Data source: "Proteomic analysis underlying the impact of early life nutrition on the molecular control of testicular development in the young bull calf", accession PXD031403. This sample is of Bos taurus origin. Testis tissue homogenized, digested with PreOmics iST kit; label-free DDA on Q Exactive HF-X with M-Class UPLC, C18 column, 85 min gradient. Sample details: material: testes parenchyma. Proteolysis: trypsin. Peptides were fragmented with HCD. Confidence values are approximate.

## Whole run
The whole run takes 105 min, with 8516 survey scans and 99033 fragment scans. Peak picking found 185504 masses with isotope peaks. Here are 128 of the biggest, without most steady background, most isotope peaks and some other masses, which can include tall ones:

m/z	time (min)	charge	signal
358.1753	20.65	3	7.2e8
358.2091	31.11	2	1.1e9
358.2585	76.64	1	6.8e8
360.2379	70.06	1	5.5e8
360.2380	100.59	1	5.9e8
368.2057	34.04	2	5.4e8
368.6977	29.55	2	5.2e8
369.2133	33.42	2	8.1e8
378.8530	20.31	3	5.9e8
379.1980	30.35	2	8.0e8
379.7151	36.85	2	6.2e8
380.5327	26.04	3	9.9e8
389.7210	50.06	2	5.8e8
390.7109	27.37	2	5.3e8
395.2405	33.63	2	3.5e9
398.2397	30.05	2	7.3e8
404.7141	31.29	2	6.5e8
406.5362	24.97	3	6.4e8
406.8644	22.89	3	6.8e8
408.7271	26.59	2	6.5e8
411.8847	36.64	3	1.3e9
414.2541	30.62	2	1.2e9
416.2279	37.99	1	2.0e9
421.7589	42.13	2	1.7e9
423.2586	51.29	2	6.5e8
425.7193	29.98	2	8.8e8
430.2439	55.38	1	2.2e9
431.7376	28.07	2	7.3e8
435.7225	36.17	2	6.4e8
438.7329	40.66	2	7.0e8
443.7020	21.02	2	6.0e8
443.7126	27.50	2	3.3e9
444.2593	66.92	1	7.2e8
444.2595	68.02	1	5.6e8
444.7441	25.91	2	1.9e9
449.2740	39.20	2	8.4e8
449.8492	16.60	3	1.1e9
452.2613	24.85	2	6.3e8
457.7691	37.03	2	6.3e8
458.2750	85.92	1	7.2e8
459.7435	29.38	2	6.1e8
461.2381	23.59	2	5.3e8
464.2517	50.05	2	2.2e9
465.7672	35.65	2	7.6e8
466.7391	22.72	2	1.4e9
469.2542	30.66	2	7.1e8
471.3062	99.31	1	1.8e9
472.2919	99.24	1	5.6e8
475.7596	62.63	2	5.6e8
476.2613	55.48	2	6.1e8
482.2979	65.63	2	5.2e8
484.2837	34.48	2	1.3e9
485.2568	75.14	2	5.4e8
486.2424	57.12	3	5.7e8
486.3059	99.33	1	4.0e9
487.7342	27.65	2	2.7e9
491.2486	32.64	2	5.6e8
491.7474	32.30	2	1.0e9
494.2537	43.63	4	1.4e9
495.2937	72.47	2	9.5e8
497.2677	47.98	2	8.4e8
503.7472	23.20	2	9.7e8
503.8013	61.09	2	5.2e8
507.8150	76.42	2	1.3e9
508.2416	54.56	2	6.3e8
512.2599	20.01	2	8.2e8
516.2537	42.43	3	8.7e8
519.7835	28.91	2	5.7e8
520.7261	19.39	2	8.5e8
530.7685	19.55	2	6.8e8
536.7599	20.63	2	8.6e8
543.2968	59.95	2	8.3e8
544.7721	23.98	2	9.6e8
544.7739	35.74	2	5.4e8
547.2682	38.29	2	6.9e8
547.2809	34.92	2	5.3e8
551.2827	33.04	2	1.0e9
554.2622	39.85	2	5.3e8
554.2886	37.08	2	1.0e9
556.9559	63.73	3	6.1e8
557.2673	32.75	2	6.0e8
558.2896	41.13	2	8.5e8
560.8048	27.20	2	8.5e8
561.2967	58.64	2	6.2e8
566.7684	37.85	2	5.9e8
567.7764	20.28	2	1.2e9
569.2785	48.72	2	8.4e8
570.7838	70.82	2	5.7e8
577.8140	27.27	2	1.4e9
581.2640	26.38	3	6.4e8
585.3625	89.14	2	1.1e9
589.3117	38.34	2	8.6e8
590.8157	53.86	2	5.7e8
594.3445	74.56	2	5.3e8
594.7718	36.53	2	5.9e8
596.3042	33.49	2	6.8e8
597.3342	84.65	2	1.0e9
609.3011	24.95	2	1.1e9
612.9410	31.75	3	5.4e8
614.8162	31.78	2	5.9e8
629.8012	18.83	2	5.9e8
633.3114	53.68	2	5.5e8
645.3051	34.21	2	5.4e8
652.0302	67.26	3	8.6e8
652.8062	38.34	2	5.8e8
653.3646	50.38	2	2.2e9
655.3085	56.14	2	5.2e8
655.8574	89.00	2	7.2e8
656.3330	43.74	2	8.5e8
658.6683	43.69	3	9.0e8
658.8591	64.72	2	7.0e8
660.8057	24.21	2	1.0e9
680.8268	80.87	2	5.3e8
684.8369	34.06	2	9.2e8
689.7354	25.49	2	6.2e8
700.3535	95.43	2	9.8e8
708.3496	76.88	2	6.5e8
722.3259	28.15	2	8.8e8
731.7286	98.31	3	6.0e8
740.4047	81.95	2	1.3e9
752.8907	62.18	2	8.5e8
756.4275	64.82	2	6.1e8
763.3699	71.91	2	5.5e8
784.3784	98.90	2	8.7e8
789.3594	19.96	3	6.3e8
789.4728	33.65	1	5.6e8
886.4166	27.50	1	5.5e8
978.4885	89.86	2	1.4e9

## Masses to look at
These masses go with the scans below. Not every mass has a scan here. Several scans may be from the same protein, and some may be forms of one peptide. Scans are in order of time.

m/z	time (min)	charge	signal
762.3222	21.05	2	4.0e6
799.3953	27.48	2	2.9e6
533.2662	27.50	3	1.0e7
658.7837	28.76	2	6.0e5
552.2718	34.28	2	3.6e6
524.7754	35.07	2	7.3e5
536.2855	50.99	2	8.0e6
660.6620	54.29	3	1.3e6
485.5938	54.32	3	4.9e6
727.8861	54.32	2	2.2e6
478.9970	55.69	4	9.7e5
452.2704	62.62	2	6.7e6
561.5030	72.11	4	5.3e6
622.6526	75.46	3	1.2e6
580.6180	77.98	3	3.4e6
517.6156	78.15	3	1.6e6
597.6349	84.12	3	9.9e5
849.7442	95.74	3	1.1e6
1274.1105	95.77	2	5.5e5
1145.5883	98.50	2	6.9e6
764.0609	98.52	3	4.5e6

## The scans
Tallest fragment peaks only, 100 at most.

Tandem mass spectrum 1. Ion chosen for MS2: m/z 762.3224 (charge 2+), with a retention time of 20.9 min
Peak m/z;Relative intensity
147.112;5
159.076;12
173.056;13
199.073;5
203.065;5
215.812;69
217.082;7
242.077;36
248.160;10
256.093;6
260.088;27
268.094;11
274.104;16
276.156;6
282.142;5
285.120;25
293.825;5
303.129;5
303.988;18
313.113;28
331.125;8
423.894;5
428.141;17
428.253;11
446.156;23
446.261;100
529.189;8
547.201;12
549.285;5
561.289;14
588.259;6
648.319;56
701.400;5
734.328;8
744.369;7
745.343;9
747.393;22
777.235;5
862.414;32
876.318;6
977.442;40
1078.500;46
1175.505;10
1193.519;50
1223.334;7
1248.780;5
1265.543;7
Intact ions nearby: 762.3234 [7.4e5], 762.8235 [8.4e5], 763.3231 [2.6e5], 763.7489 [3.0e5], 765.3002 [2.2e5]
Assignments: 147.112 -> y1; 248.160 -> y2; 446.261 -> y4; 561.289 -> y5; 648.319 -> y6; 747.393 -> y7; 862.414 -> y8; 977.442 -> y9; 1078.500 -> y10; 1193.519 -> y11; 173.056 -> b2; 260.088 -> b3; 331.125 -> b4; 446.156 -> b5; 547.201 -> b6; 876.318 -> b9; 428.253 -> y4-H2O; 1175.505 -> y11-H2O; 588.259 -> y11-H2O^2+; 242.077 -> b3-H2O; 313.113 -> b4-H2O; 428.141 -> b5-H2O; 529.189 -> b6-H2O; 303.129 -> a4; 159.076 -> SA internal; 199.073 -> DT-H2O internal; 203.065 -> DS internal; 217.082 -> DT internal; 256.093 -> DSA-H2O internal; 274.104 -> DSA internal
ID: GDSADTDDVSDPTTK (confidence 0.99)
Source protein: Carboxypeptidase D (CPD, E1BLR9)

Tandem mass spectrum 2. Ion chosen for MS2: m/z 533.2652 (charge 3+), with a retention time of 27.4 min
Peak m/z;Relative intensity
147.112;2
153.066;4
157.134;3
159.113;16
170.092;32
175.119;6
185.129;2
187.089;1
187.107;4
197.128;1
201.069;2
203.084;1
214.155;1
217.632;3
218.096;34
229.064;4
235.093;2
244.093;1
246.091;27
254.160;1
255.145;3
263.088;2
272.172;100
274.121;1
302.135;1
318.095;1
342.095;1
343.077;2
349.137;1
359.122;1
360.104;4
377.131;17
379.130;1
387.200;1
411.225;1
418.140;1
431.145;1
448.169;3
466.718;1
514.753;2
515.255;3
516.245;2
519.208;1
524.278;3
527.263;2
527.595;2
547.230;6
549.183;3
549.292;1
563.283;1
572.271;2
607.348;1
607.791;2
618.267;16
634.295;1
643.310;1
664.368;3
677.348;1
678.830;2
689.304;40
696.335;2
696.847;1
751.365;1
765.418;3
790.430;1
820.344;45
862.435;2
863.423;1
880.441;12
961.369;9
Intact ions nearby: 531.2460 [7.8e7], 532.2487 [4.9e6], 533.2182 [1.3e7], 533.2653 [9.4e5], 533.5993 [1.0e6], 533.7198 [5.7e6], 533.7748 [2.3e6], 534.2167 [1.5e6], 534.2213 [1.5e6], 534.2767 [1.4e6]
Assignments: 147.112 -> y1; 549.292 -> y5; 514.753 -> y10^2+; 572.271 -> y11^2+; 607.791 -> y12^2+; 643.310 -> y13^2+; 678.830 -> y14^2+; 466.718 -> b10-H2O^2+; 214.155 -> a2; 527.263 -> parent-H2O^3+; 527.595 -> parent-NH3^3+
ID: QLAAADGGEHVVSSEK (confidence 0.90)
Source protein: Treacle ribosome biogenesis factor 1 (TCOF1, E1BHU1)
Probably mixed in: NMMAAC(+57.02)DPR, charge 2, m/z 533.22; its peaks: 175.119 -> y1; 246.091 -> b2; 272.172 -> y2; 377.131 -> b3; 387.200 -> y3; 448.169 -> b4; 519.208 -> b5; 547.230 -> y4; 618.267 -> y5; 689.304 -> y6; 820.344 -> y7

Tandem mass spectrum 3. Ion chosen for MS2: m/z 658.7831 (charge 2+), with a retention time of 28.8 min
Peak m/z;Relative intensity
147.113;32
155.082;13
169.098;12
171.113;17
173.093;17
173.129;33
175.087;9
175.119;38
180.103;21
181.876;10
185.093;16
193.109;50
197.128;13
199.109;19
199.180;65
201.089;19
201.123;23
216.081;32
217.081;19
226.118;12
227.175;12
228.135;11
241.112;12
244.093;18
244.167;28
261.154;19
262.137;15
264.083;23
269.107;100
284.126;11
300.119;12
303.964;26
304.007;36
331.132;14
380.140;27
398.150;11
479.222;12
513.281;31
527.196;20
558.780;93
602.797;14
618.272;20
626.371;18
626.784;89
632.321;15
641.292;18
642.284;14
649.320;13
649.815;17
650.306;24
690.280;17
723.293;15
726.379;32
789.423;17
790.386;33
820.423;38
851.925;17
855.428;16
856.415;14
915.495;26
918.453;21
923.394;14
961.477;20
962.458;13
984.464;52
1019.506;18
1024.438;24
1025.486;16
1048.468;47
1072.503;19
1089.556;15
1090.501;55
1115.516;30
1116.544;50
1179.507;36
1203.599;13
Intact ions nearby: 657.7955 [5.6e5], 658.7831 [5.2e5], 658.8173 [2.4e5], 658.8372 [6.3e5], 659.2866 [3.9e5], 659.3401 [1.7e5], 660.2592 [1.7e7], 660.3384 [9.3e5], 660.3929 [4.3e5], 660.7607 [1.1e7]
Assignments: 175.119 -> y1; 790.386 -> y6; 1048.468 -> y8; 1179.507 -> y9; 269.107 -> b2; 398.150 -> b3; 527.196 -> b4; 726.379 -> y6-CH4SO; 855.428 -> y7-CH4SO; 984.464 -> y8-CH4SO; 380.140 -> b3-H2O; 241.112 -> a2; 626.784 -> parent-CH4SO^2+
ID: HMEEPLEM(+15.99)ER (confidence 0.99)
Source protein: Cytoglobin (CYGB, E1BMU2)

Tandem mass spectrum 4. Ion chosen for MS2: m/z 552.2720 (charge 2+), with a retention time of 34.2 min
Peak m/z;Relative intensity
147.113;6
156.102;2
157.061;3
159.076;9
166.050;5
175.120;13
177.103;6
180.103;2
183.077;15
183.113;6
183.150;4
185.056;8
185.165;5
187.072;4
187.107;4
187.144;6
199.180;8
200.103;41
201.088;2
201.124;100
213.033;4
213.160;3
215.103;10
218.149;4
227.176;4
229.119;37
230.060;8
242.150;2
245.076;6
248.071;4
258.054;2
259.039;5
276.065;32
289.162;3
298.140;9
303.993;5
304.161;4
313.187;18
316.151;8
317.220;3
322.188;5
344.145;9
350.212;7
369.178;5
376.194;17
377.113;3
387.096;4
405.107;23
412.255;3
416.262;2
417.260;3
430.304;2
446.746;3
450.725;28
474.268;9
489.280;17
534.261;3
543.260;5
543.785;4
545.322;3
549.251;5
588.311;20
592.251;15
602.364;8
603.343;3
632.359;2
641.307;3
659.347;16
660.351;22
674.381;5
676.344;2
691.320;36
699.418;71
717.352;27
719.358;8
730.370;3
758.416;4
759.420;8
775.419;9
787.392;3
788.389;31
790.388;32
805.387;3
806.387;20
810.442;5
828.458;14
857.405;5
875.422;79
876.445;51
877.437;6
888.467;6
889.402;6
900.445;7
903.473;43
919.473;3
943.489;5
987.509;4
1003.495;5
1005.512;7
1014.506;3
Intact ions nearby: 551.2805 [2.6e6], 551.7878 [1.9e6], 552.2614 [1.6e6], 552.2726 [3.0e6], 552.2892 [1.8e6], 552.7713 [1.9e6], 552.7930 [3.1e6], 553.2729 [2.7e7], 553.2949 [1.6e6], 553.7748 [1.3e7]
Assignments: 175.120 -> y1; 304.161 -> y2; 474.268 -> y4; 588.311 -> y5; 717.352 -> y6; 788.389 -> y7; 875.422 -> y8; 229.119 -> b2; 316.151 -> b3; 857.405 -> y8-H2O; 298.140 -> b3-H2O; 369.178 -> b4-H2O; 201.124 -> a2; 543.260 -> parent-H2O^2+
ID: DLSAENGLER (confidence 0.99)
Source protein: Carboxypeptidase D (CPD, E1BLR9)
Probably mixed in: C(+57.02)DEPILSNR, charge 2, m/z 552.26; its peaks: 276.065 -> b2; 289.162 -> y2; 376.194 -> y3; 405.107 -> b3; 489.280 -> y4; 602.364 -> y5; 699.418 -> y6; 828.458 -> y7; 943.489 -> y8

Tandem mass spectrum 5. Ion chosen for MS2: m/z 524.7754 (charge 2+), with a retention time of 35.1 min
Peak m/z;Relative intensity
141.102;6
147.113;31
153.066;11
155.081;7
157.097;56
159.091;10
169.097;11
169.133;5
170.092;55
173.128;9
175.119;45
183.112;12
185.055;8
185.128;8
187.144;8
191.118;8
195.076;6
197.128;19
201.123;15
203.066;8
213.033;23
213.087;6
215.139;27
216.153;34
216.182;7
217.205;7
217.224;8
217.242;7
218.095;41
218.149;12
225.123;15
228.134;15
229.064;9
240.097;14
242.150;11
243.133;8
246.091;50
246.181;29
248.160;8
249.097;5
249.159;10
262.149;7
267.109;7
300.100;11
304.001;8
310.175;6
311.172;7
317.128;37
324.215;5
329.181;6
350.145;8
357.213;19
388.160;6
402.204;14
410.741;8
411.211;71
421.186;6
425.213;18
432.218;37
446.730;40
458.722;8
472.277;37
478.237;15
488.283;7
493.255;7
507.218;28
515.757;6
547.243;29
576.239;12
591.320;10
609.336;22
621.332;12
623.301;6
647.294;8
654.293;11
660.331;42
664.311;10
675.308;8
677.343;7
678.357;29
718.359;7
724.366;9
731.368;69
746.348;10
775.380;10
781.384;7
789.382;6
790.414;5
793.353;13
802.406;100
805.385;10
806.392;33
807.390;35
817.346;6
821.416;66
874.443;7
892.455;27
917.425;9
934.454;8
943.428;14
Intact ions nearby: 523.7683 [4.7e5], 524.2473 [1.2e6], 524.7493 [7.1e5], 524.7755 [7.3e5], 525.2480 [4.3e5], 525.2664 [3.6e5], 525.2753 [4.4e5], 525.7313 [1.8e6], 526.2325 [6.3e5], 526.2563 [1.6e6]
Assignments: 147.113 -> y1; 246.181 -> y2; 472.277 -> y4; 609.336 -> y5; 724.366 -> y6; 821.416 -> y7; 411.211 -> y7^2+; 892.455 -> y8; 446.730 -> y8^2+; 157.097 -> b2; 228.134 -> b3; 357.213 -> y3-H2O; 591.320 -> y5-H2O; 402.204 -> y7-H2O^2+; 874.443 -> y8-H2O; 350.145 -> PDH internal; 421.186 -> APDH internal; 576.239 -> PDHPE internal; 675.308 -> PDHPEV internal
ID: GVAPDHPEVK (confidence 0.99)
Source protein: NADPH:adrenodoxin oxidoreductase, mitochondrial (FDXR, P08165)

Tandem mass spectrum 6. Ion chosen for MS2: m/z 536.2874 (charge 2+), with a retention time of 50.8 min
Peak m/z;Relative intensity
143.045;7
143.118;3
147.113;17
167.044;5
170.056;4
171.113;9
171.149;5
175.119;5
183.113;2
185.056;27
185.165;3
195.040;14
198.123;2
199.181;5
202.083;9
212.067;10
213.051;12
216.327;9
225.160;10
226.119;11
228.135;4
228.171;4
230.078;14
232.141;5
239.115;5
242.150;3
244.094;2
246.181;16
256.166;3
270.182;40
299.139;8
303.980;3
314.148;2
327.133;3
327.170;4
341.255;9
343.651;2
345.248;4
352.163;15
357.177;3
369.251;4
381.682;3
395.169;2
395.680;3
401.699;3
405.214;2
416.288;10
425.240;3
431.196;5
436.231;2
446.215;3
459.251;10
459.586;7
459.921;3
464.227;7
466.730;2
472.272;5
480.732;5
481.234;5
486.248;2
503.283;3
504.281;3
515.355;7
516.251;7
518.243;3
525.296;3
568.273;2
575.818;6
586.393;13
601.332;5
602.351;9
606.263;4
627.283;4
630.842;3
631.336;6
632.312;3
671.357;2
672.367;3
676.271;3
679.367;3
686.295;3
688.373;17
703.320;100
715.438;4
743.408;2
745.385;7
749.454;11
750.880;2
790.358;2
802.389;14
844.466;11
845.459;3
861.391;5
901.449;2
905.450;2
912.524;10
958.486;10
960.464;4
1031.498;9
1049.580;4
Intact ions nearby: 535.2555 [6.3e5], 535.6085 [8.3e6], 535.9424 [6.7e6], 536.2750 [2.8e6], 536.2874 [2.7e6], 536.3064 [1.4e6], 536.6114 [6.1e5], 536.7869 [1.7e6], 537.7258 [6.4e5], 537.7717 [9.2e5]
Assignments: 175.119 -> y1; 232.141 -> y2; 606.263 -> y5; 703.320 -> y6; 352.163 -> y6^2+; 802.389 -> y7; 401.699 -> y7^2+; 901.449 -> y8; 958.486 -> y9; 171.113 -> b2; 270.182 -> b3; 369.251 -> b4; 686.295 -> y6-NH3; 343.651 -> y6-NH3^2+; 143.118 -> a2; 341.255 -> a4; 256.166 -> GVV internal
ID: LGVVPNMEGR (confidence 0.99)
Source protein: NADPH:adrenodoxin oxidoreductase, mitochondrial (FDXR, P08165)
Probably mixed in: DNPQTHYYAVAVVK, charge 3, m/z 535.61; its peaks: 147.113 -> y1; 230.078 -> b2; 246.181 -> y2; 327.133 -> b3; 345.248 -> y3; 416.288 -> y4; 515.355 -> y5; 586.393 -> y6; 749.454 -> y7; 912.524 -> y8; 1049.580 -> y9

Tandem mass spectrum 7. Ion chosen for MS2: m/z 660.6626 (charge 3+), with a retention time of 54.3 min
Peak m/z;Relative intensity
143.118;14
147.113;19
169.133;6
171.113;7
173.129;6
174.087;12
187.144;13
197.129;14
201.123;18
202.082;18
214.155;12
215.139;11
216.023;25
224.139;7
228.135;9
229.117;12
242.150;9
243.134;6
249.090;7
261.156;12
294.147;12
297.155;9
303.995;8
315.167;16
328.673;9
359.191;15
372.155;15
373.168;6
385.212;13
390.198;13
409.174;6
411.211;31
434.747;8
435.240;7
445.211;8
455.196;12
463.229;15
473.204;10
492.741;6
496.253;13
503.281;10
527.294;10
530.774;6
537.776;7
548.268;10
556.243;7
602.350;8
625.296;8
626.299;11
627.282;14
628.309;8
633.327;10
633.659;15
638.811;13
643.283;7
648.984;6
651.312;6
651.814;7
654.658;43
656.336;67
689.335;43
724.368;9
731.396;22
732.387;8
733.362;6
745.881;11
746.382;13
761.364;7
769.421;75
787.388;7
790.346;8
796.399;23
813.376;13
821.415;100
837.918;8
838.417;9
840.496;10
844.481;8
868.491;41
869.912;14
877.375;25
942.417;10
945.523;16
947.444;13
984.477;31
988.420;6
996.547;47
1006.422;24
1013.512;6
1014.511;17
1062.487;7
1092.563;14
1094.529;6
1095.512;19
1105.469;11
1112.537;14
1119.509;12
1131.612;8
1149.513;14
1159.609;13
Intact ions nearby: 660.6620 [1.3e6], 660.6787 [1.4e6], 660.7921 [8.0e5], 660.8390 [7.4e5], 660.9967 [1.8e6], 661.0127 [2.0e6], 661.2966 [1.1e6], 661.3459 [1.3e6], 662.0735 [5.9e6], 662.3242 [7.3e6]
Assignments: 147.113 -> y1; 261.156 -> y2; 390.198 -> y3; 947.444 -> y8; 530.774 -> y9^2+; 638.811 -> y11^2+; 689.335 -> y12^2+; 745.881 -> y13^2+; 796.399 -> y14^2+; 869.912 -> y15^2+; 242.150 -> b2; 373.168 -> y3-NH3; 837.918 -> y15-CH4SO^2+; 224.139 -> b2-H2O; 372.155 -> b3-NH3; 473.204 -> b4-NH3; 787.388 -> b14-NH3^2+; 214.155 -> a2; 654.658 -> parent-H2O^3+; 746.382 -> y13^2+ iso1; 838.417 -> y15-CH4SO^2+ iso1
ID: QLM(+15.99)TLTSELSQARDENK (confidence 0.99)
Source protein: Ezrin (EZR, P31976)
Probably mixed in: RELQELVQYPVEHPDK, charge 3, m/z 660.68; its peaks: 359.191 -> y3; 496.253 -> y4; 527.294 -> b4; 625.296 -> y5; 656.336 -> b5; 769.421 -> b6; 821.415 -> y7; 868.491 -> b7; 984.477 -> y8; 996.547 -> b8; 1112.537 -> y9; 1159.609 -> b9

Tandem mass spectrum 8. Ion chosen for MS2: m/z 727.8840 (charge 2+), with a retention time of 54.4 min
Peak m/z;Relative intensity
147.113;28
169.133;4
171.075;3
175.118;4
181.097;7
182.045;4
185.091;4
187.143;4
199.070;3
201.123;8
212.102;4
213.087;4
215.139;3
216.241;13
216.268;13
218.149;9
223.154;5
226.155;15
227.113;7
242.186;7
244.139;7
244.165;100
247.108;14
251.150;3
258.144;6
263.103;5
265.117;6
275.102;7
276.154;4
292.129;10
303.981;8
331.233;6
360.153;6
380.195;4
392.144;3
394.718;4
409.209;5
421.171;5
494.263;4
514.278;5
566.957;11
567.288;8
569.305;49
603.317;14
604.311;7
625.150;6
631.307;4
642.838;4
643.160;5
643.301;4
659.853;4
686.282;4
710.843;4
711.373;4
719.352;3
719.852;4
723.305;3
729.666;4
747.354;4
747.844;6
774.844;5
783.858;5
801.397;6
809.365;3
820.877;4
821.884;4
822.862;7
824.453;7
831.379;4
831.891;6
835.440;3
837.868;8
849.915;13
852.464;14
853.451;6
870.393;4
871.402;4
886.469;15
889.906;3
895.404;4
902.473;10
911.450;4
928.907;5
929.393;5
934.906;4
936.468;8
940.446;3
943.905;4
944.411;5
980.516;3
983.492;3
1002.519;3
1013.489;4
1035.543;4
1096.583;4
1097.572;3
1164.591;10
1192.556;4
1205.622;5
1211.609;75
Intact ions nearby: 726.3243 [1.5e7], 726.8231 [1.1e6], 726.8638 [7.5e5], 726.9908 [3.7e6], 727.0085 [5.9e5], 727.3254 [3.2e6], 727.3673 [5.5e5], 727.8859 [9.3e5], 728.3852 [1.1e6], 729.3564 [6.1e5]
Assignments: 147.113 -> y1; 244.165 -> y2; 603.317 -> y5; 886.469 -> y8; 244.139 -> b2; 569.305 -> b5; 852.464 -> b8; 1096.583 -> b10; 1211.609 -> b11; 226.155 -> y2-H2O; 983.492 -> y9-H2O; 227.113 -> b2-NH3; 835.440 -> b8-NH3; 185.091 -> PS internal; 213.087 -> DP internal; 263.103 -> FD internal; 360.153 -> PFD internal
ID: SRPIDPSVPFDPK (confidence 0.99)
Source protein: NADPH:adrenodoxin oxidoreductase, mitochondrial (FDXR, P08165)
Probably mixed in: YQEVTNNLEFAK, charge 2, m/z 728.36; its peaks: 218.149 -> y2; 292.129 -> b2; 421.171 -> b3; 494.263 -> y4; 1035.543 -> y9; 1164.591 -> y10

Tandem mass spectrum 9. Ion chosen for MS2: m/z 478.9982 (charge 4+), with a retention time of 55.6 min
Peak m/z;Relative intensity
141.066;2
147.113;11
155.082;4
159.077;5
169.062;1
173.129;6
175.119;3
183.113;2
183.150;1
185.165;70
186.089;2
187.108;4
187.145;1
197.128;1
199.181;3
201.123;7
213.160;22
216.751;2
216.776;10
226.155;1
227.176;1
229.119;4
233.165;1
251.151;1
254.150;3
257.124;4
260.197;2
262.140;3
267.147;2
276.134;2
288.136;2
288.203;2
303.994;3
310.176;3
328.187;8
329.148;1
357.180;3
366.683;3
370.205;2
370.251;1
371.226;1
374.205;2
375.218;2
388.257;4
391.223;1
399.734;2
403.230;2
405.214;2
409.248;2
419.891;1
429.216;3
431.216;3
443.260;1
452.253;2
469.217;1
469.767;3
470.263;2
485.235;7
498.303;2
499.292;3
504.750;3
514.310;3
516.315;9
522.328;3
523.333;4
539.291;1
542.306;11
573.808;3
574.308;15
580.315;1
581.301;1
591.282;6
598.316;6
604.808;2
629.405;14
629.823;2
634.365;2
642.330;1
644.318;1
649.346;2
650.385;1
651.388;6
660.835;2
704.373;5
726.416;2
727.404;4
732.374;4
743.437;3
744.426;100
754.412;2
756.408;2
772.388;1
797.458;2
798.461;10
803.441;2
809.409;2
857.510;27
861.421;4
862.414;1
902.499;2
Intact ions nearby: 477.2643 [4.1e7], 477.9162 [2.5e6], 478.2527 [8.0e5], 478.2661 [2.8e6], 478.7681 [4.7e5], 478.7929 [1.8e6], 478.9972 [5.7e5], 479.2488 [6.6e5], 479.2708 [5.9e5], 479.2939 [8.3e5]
Assignments: 147.113 -> y1; 649.346 -> y5; 861.421 -> y7; 431.216 -> y7^2+; 504.750 -> y8^2+; 604.808 -> y10^2+; 429.216 -> b4; 542.306 -> b5; 514.310 -> a5
ID: RQGSLYSLFPDHHVEK (confidence 0.90)
Source protein: Regucalcin (RGN, Q9TTJ5)

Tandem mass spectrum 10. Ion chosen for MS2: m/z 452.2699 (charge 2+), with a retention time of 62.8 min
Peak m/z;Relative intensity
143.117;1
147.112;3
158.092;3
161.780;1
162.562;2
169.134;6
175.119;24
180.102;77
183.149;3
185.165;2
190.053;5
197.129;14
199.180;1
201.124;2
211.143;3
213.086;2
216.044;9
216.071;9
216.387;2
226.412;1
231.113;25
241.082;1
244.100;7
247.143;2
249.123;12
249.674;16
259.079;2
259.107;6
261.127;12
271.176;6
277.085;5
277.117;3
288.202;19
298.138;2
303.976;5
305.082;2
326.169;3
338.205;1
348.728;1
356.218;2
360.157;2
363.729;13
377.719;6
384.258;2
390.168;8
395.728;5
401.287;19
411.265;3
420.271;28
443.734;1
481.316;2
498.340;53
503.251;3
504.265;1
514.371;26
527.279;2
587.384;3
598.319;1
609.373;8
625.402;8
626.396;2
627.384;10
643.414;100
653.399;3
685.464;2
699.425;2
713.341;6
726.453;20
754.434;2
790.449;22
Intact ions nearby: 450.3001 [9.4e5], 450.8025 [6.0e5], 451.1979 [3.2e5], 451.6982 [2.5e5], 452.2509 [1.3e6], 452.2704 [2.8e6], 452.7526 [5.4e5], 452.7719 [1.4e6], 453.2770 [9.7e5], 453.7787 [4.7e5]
Assignments: 175.119 -> y1; 288.202 -> y2; 401.287 -> y3; 514.371 -> y4; 643.414 -> y5; 790.449 -> y6; 395.728 -> y6^2+; 261.127 -> b2; 390.168 -> b3; 503.251 -> b4; 158.092 -> y1-NH3; 271.176 -> y2-NH3; 384.258 -> y3-NH3; 625.402 -> y5-H2O; 726.453 -> y6-CH4SO; 363.729 -> y6-CH4SO^2+; 197.129 -> b2-CH4SO; 326.169 -> b3-CH4SO; 420.271 -> parent-CH4SO^2+; 338.205 -> ELL-H2O internal; 356.218 -> ELL internal
ID: LM(+15.99)ELLLR (confidence 0.99)
Source protein: NADPH:adrenodoxin oxidoreductase, mitochondrial (FDXR, P08165)

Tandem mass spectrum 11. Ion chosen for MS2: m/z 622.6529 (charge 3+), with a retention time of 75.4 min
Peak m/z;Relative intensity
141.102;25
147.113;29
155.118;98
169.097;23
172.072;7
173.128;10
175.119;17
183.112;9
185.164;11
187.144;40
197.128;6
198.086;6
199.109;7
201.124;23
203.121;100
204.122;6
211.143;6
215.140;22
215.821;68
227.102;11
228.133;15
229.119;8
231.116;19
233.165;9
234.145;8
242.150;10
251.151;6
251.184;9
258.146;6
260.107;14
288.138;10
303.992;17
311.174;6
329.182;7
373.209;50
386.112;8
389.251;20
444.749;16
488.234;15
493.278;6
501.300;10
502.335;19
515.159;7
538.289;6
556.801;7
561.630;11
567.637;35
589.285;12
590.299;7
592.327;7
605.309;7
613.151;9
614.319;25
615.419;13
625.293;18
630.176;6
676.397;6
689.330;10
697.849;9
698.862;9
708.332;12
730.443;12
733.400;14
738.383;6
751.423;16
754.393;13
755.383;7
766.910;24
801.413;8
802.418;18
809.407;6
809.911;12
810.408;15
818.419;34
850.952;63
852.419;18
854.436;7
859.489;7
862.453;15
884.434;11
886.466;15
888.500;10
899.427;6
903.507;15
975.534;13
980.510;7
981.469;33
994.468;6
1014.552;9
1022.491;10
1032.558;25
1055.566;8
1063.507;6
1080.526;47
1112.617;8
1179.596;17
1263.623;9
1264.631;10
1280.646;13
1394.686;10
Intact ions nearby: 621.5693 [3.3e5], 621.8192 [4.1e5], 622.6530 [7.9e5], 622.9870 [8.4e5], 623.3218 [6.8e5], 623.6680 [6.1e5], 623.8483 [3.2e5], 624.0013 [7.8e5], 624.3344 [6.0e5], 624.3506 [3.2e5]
Assignments: 147.113 -> y1; 373.209 -> y3; 488.234 -> y4; 625.293 -> y5; 738.383 -> y6; 852.419 -> y7; 981.469 -> y8; 1080.526 -> y9; 1179.596 -> y10; 590.299 -> y10^2+; 1280.646 -> y11; 1394.686 -> y12; 697.849 -> y12^2+; 754.393 -> y13^2+; 818.419 -> y15^2+; 231.116 -> b2; 288.138 -> b3; 258.146 -> y2-H2O; 1063.507 -> y9-NH3; 1263.623 -> y11-NH3; 689.330 -> y12-NH3^2+; 809.407 -> y15-H2O^2+; 809.911 -> y15-NH3^2+; 203.121 -> a2; 242.150 -> GAL internal; 260.107 -> MGA internal; 311.174 -> LNT-H2O internal; 329.182 -> LNT internal; 204.122 -> a2 iso1; 810.408 -> y15-NH3^2+ iso1; 1264.631 -> y11-NH3 iso1
ID: VMGALNTVVENLHDPEK (confidence 0.99)
Source protein: Cytoglobin (CYGB, E1BMU2)

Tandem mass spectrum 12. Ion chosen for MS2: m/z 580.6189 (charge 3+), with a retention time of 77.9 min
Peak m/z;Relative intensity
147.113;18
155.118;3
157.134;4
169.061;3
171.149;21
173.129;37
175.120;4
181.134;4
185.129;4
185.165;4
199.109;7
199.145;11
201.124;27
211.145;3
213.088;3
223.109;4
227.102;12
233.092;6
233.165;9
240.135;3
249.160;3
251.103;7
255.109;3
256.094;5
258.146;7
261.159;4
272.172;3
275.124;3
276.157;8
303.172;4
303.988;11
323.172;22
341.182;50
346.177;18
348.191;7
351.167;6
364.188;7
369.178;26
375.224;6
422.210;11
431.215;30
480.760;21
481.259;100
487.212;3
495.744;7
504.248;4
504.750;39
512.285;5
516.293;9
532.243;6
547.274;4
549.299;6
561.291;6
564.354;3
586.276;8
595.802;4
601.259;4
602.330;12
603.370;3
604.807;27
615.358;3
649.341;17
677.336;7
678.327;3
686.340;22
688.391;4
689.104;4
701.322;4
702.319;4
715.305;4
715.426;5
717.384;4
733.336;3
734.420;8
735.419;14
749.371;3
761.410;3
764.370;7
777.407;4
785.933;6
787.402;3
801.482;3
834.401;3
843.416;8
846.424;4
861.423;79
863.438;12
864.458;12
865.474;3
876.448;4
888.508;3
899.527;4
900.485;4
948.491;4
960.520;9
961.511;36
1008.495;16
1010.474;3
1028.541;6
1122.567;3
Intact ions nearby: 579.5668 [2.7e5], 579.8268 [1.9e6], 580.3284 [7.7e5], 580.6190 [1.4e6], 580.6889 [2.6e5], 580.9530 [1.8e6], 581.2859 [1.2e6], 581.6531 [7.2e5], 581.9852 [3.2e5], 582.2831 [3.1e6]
Relative to scan 9, this peptide measures about 173.13 Da lighter. Shared peaks include that scan's y1, y5, y7, y7^2+, y8^2+ and y10^2+. Shifted by that mass: scan 9's b4 to 256.094 (b3 here), b5 to 369.178 (b4 here).
Assignments: 147.113 -> y1; 276.157 -> y2; 375.224 -> y3; 512.285 -> y4; 649.341 -> y5; 764.370 -> y6; 861.423 -> y7; 431.215 -> y7^2+; 1008.495 -> y8; 504.750 -> y8^2+; 561.291 -> y9^2+; 604.807 -> y10^2+; 686.340 -> y11^2+; 169.061 -> b2; 256.094 -> b3; 369.178 -> b4; 532.243 -> b5; 258.146 -> y2-H2O; 843.416 -> y7-H2O; 422.210 -> y7-H2O^2+; 495.744 -> y8-H2O^2+; 595.802 -> y10-H2O^2+; 677.336 -> y11-H2O^2+; 351.167 -> b4-H2O; 601.259 -> b6-H2O; 341.182 -> a4; 504.248 -> a5; 346.177 -> SLY-H2O internal; 348.191 -> SLF internal; 364.188 -> SLY internal; 586.276 -> PDHHV internal
ID: (-17.03)-QGSLYSLFPDHHVEK (confidence 0.99)
Source protein: Regucalcin (RGN, Q9TTJ5)

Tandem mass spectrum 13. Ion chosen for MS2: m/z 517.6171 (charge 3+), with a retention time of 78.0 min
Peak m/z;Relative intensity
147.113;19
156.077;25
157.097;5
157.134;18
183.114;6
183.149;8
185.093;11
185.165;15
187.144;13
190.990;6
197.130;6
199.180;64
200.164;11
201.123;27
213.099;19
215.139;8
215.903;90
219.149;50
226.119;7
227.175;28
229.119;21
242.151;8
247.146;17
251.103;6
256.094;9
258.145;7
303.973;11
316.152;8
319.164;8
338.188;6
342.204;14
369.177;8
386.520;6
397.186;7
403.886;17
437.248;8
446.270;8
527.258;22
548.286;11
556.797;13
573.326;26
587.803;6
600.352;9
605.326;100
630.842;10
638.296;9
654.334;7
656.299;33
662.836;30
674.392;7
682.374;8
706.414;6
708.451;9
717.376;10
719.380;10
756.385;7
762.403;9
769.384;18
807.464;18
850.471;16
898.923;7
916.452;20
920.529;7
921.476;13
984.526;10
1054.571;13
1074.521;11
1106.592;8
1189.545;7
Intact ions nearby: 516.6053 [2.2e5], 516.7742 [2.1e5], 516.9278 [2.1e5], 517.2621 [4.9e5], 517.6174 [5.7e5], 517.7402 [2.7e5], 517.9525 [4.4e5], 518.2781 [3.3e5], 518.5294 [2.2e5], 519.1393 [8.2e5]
Assignments: 156.077 -> y1; 213.099 -> y2; 708.451 -> y6; 984.526 -> y8; 605.326 -> y10^2+; 403.886 -> y10^3+; 662.836 -> y11^2+; 719.380 -> y12^2+; 227.175 -> b2; 342.204 -> b3; 556.797 -> b9^2+; 920.529 -> y8-CH4SO; 573.326 -> y10-CH4SO^2+; 630.842 -> y11-CH4SO^2+; 654.334 -> y11-NH3^2+; 548.286 -> b9-NH3^2+; 199.180 -> a2
ID: LLDPQEM(+15.99)LRLLGH (confidence 0.99)
Source protein: NADPH:adrenodoxin oxidoreductase, mitochondrial (FDXR, P08165)
Probably mixed in: FVLDSAFLEGGHEK, charge 3, m/z 516.93; its peaks: 147.113 -> y1; 247.146 -> b2; 527.258 -> y5; 656.299 -> y6; 769.384 -> y7; 916.452 -> y8; 1074.521 -> y10; 1189.545 -> y11

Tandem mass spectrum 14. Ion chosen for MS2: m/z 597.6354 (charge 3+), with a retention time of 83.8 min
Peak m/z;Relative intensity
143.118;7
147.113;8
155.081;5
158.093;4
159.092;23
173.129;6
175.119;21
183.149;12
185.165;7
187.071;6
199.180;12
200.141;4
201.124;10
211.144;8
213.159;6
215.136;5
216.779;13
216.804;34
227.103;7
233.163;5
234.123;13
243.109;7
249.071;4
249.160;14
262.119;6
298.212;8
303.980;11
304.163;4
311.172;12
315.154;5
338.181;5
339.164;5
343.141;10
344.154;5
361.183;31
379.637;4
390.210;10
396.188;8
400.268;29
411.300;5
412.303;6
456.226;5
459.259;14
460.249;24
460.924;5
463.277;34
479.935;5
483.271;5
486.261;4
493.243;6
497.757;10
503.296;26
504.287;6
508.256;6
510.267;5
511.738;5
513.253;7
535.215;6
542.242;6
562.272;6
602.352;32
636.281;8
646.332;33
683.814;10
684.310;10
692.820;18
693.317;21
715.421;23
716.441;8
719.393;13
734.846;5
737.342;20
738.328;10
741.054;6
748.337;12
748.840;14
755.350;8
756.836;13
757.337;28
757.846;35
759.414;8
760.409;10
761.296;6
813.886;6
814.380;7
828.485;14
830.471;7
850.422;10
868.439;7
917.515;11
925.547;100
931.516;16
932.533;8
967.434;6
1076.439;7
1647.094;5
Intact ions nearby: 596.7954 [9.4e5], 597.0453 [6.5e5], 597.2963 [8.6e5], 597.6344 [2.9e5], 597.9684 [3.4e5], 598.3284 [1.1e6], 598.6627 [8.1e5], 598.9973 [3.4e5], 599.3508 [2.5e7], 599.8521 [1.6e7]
Assignments: 175.119 -> y1; 390.210 -> y3; 503.296 -> y4; 602.352 -> y5; 830.471 -> y7; 931.516 -> y8; 262.119 -> b2; 535.215 -> b5; 761.296 -> b7; 1076.439 -> b10; 158.093 -> y1-NH3; 486.261 -> y4-NH3; 234.123 -> a2
ID: NFGTDPEVTDLVLNTR (confidence 0.90)
Source protein: Carboxypeptidase D (CPD, E1BLR9)

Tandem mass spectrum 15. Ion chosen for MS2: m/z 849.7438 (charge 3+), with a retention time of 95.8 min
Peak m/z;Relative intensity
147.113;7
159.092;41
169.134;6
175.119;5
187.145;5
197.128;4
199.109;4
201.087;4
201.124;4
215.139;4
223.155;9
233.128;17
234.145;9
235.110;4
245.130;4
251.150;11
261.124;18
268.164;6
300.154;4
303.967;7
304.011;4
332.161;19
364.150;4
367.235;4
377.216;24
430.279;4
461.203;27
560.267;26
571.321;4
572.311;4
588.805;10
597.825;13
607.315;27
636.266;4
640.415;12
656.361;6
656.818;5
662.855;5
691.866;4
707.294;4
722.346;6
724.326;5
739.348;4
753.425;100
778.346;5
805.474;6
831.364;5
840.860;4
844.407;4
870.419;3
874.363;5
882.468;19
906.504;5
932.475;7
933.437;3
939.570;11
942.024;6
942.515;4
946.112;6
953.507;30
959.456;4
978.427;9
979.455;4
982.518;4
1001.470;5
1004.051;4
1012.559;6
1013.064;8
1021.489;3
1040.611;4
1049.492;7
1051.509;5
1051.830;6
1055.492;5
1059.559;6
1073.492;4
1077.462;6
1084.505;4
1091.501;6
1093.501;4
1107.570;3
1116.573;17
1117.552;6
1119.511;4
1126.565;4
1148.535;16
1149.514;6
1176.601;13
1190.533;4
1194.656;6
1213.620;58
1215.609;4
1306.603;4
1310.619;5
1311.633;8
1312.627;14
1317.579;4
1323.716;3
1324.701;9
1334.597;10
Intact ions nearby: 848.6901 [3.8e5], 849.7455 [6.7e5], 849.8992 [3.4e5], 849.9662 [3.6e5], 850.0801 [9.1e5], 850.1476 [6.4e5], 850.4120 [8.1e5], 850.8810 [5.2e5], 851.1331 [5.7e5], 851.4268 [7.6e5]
Assignments: 175.119 -> y1; 430.279 -> y4; 656.361 -> y6; 753.425 -> y7; 377.216 -> y7^2+; 882.468 -> y8; 953.507 -> y9; 1116.573 -> y10; 1213.620 -> y11; 607.315 -> y11^2+; 707.294 -> b8; 778.346 -> b9; 978.427 -> b11; 1091.501 -> b12; 1148.535 -> b13; 1334.597 -> b14; 831.364 -> b10-H2O; 1073.492 -> b12-H2O; 1306.603 -> a14; 201.087 -> EA internal; 233.128 -> PY-CO internal; 235.110 -> YA internal; 261.124 -> PY internal; 300.154 -> EIG internal; 332.161 -> PYA internal; 364.150 -> YAE internal; 461.203 -> PYAE internal; 159.092 -> W immonium
ID: AAGSSGFEAAEIGWPYAEPPEALAR (confidence 0.99)
Source protein: Putative hydroxypyruvate isomerase (HYI, E1BAZ4)

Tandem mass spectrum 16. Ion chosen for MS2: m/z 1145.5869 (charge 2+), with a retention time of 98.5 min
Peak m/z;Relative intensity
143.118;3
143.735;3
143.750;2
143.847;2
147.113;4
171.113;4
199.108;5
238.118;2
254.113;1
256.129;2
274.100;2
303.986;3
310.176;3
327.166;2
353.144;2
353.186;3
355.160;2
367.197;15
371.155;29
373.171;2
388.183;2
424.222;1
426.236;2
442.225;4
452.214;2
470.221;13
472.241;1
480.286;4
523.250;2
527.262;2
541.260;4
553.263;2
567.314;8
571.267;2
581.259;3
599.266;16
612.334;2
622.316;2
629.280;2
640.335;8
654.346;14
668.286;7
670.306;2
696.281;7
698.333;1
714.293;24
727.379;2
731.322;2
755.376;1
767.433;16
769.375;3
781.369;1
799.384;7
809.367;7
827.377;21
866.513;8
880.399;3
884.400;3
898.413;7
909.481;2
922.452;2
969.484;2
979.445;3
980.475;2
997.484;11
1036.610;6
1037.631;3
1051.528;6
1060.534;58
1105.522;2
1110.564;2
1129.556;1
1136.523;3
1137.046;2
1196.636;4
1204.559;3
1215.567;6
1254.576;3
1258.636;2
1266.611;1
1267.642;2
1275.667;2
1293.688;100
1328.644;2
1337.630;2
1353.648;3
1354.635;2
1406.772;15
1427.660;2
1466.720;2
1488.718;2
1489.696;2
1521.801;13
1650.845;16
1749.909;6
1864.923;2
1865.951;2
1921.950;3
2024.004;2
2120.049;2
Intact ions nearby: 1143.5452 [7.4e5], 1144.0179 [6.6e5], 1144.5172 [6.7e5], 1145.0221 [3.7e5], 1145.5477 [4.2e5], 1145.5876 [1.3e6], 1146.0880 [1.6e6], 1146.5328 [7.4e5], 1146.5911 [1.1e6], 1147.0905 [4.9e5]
Assignments: 147.113 -> y1; 310.176 -> y2; 367.197 -> y3; 480.286 -> y4; 567.314 -> y5; 654.346 -> y6; 767.433 -> y7; 1036.610 -> y10; 1196.636 -> y11; 1293.688 -> y12; 1406.772 -> y13; 1521.801 -> y14; 1650.845 -> y15; 1749.909 -> y16; 1864.923 -> y17; 1921.950 -> y18; 2120.049 -> y20; 1060.534 -> y20^2+; 171.113 -> b2; 426.236 -> b5; 541.260 -> b6; 640.335 -> b7; 769.375 -> b8; 884.400 -> b9; 997.484 -> b10; 1254.576 -> b12; 1275.667 -> y12-H2O; 1051.528 -> y20-H2O^2+; 523.250 -> b6-H2O; 622.316 -> b7-H2O; 143.118 -> a2; 612.334 -> a7; 969.484 -> a10; 199.108 -> PT internal; 238.118 -> PTG-H2O internal; 256.129 -> PTG internal; 371.155 -> PTGD internal; 373.171 -> TGDV internal; 527.262 -> PC(+57.02)GLV internal; 599.266 -> PTGDVE internal
ID: AVPTGDVEDLPC(+57.02)GLVLSSIGYK (confidence 0.99)
Source protein: NADPH:adrenodoxin oxidoreductase, mitochondrial (FDXR, P08165)

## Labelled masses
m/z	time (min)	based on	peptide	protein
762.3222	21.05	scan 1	GDSADTDDVSDPTTK	CPD
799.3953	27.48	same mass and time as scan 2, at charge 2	QLAAADGGEHVVSSEK	TCOF1
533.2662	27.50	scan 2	QLAAADGGEHVVSSEK	TCOF1
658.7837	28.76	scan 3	HMEEPLEM(+15.99)ER	CYGB
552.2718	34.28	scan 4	DLSAENGLER	CPD
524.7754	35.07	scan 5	GVAPDHPEVK	FDXR
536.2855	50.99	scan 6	LGVVPNMEGR	FDXR
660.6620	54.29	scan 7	QLM(+15.99)TLTSELSQARDENK	EZR
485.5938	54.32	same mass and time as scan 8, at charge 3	SRPIDPSVPFDPK	FDXR
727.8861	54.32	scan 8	SRPIDPSVPFDPK	FDXR
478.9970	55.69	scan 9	RQGSLYSLFPDHHVEK	RGN
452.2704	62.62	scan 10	LM(+15.99)ELLLR	FDXR
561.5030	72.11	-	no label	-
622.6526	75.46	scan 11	VMGALNTVVENLHDPEK	CYGB
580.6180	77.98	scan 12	(-17.03)-QGSLYSLFPDHHVEK	RGN
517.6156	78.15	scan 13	LLDPQEM(+15.99)LRLLGH	FDXR
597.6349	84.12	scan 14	NFGTDPEVTDLVLNTR	CPD
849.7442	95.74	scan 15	AAGSSGFEAAEIGWPYAEPPEALAR	HYI
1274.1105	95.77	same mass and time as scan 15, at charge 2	AAGSSGFEAAEIGWPYAEPPEALAR	HYI
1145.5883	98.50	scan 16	AVPTGDVEDLPC(+57.02)GLVLSSIGYK	FDXR
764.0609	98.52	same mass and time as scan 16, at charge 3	AVPTGDVEDLPC(+57.02)GLVLSSIGYK	FDXR

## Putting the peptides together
- Scans 1, 4 and 14: 3 peptides of Carboxypeptidase D (CPD, E1BLR9). These scans cover residues 583-598, 885-899 and 907-916 of its 1377 residues.
- Scans 3 and 11: 2 peptides of Cytoglobin (CYGB, E1BMU2). These scans cover residues 65-74 and 85-101 of its 190 residues.
- Scans 5, 6, 8, 10, 13 and 16: 6 peptides of NADPH:adrenodoxin oxidoreductase, mitochondrial (FDXR, P08165). These scans cover residues 82-91, 277-283, 343-387 and 480-492 of its 492 residues.
- Scans 9 and 12: 2 peptides of Regucalcin (RGN, Q9TTJ5). These scans cover residues 130-145 of its 299 residues.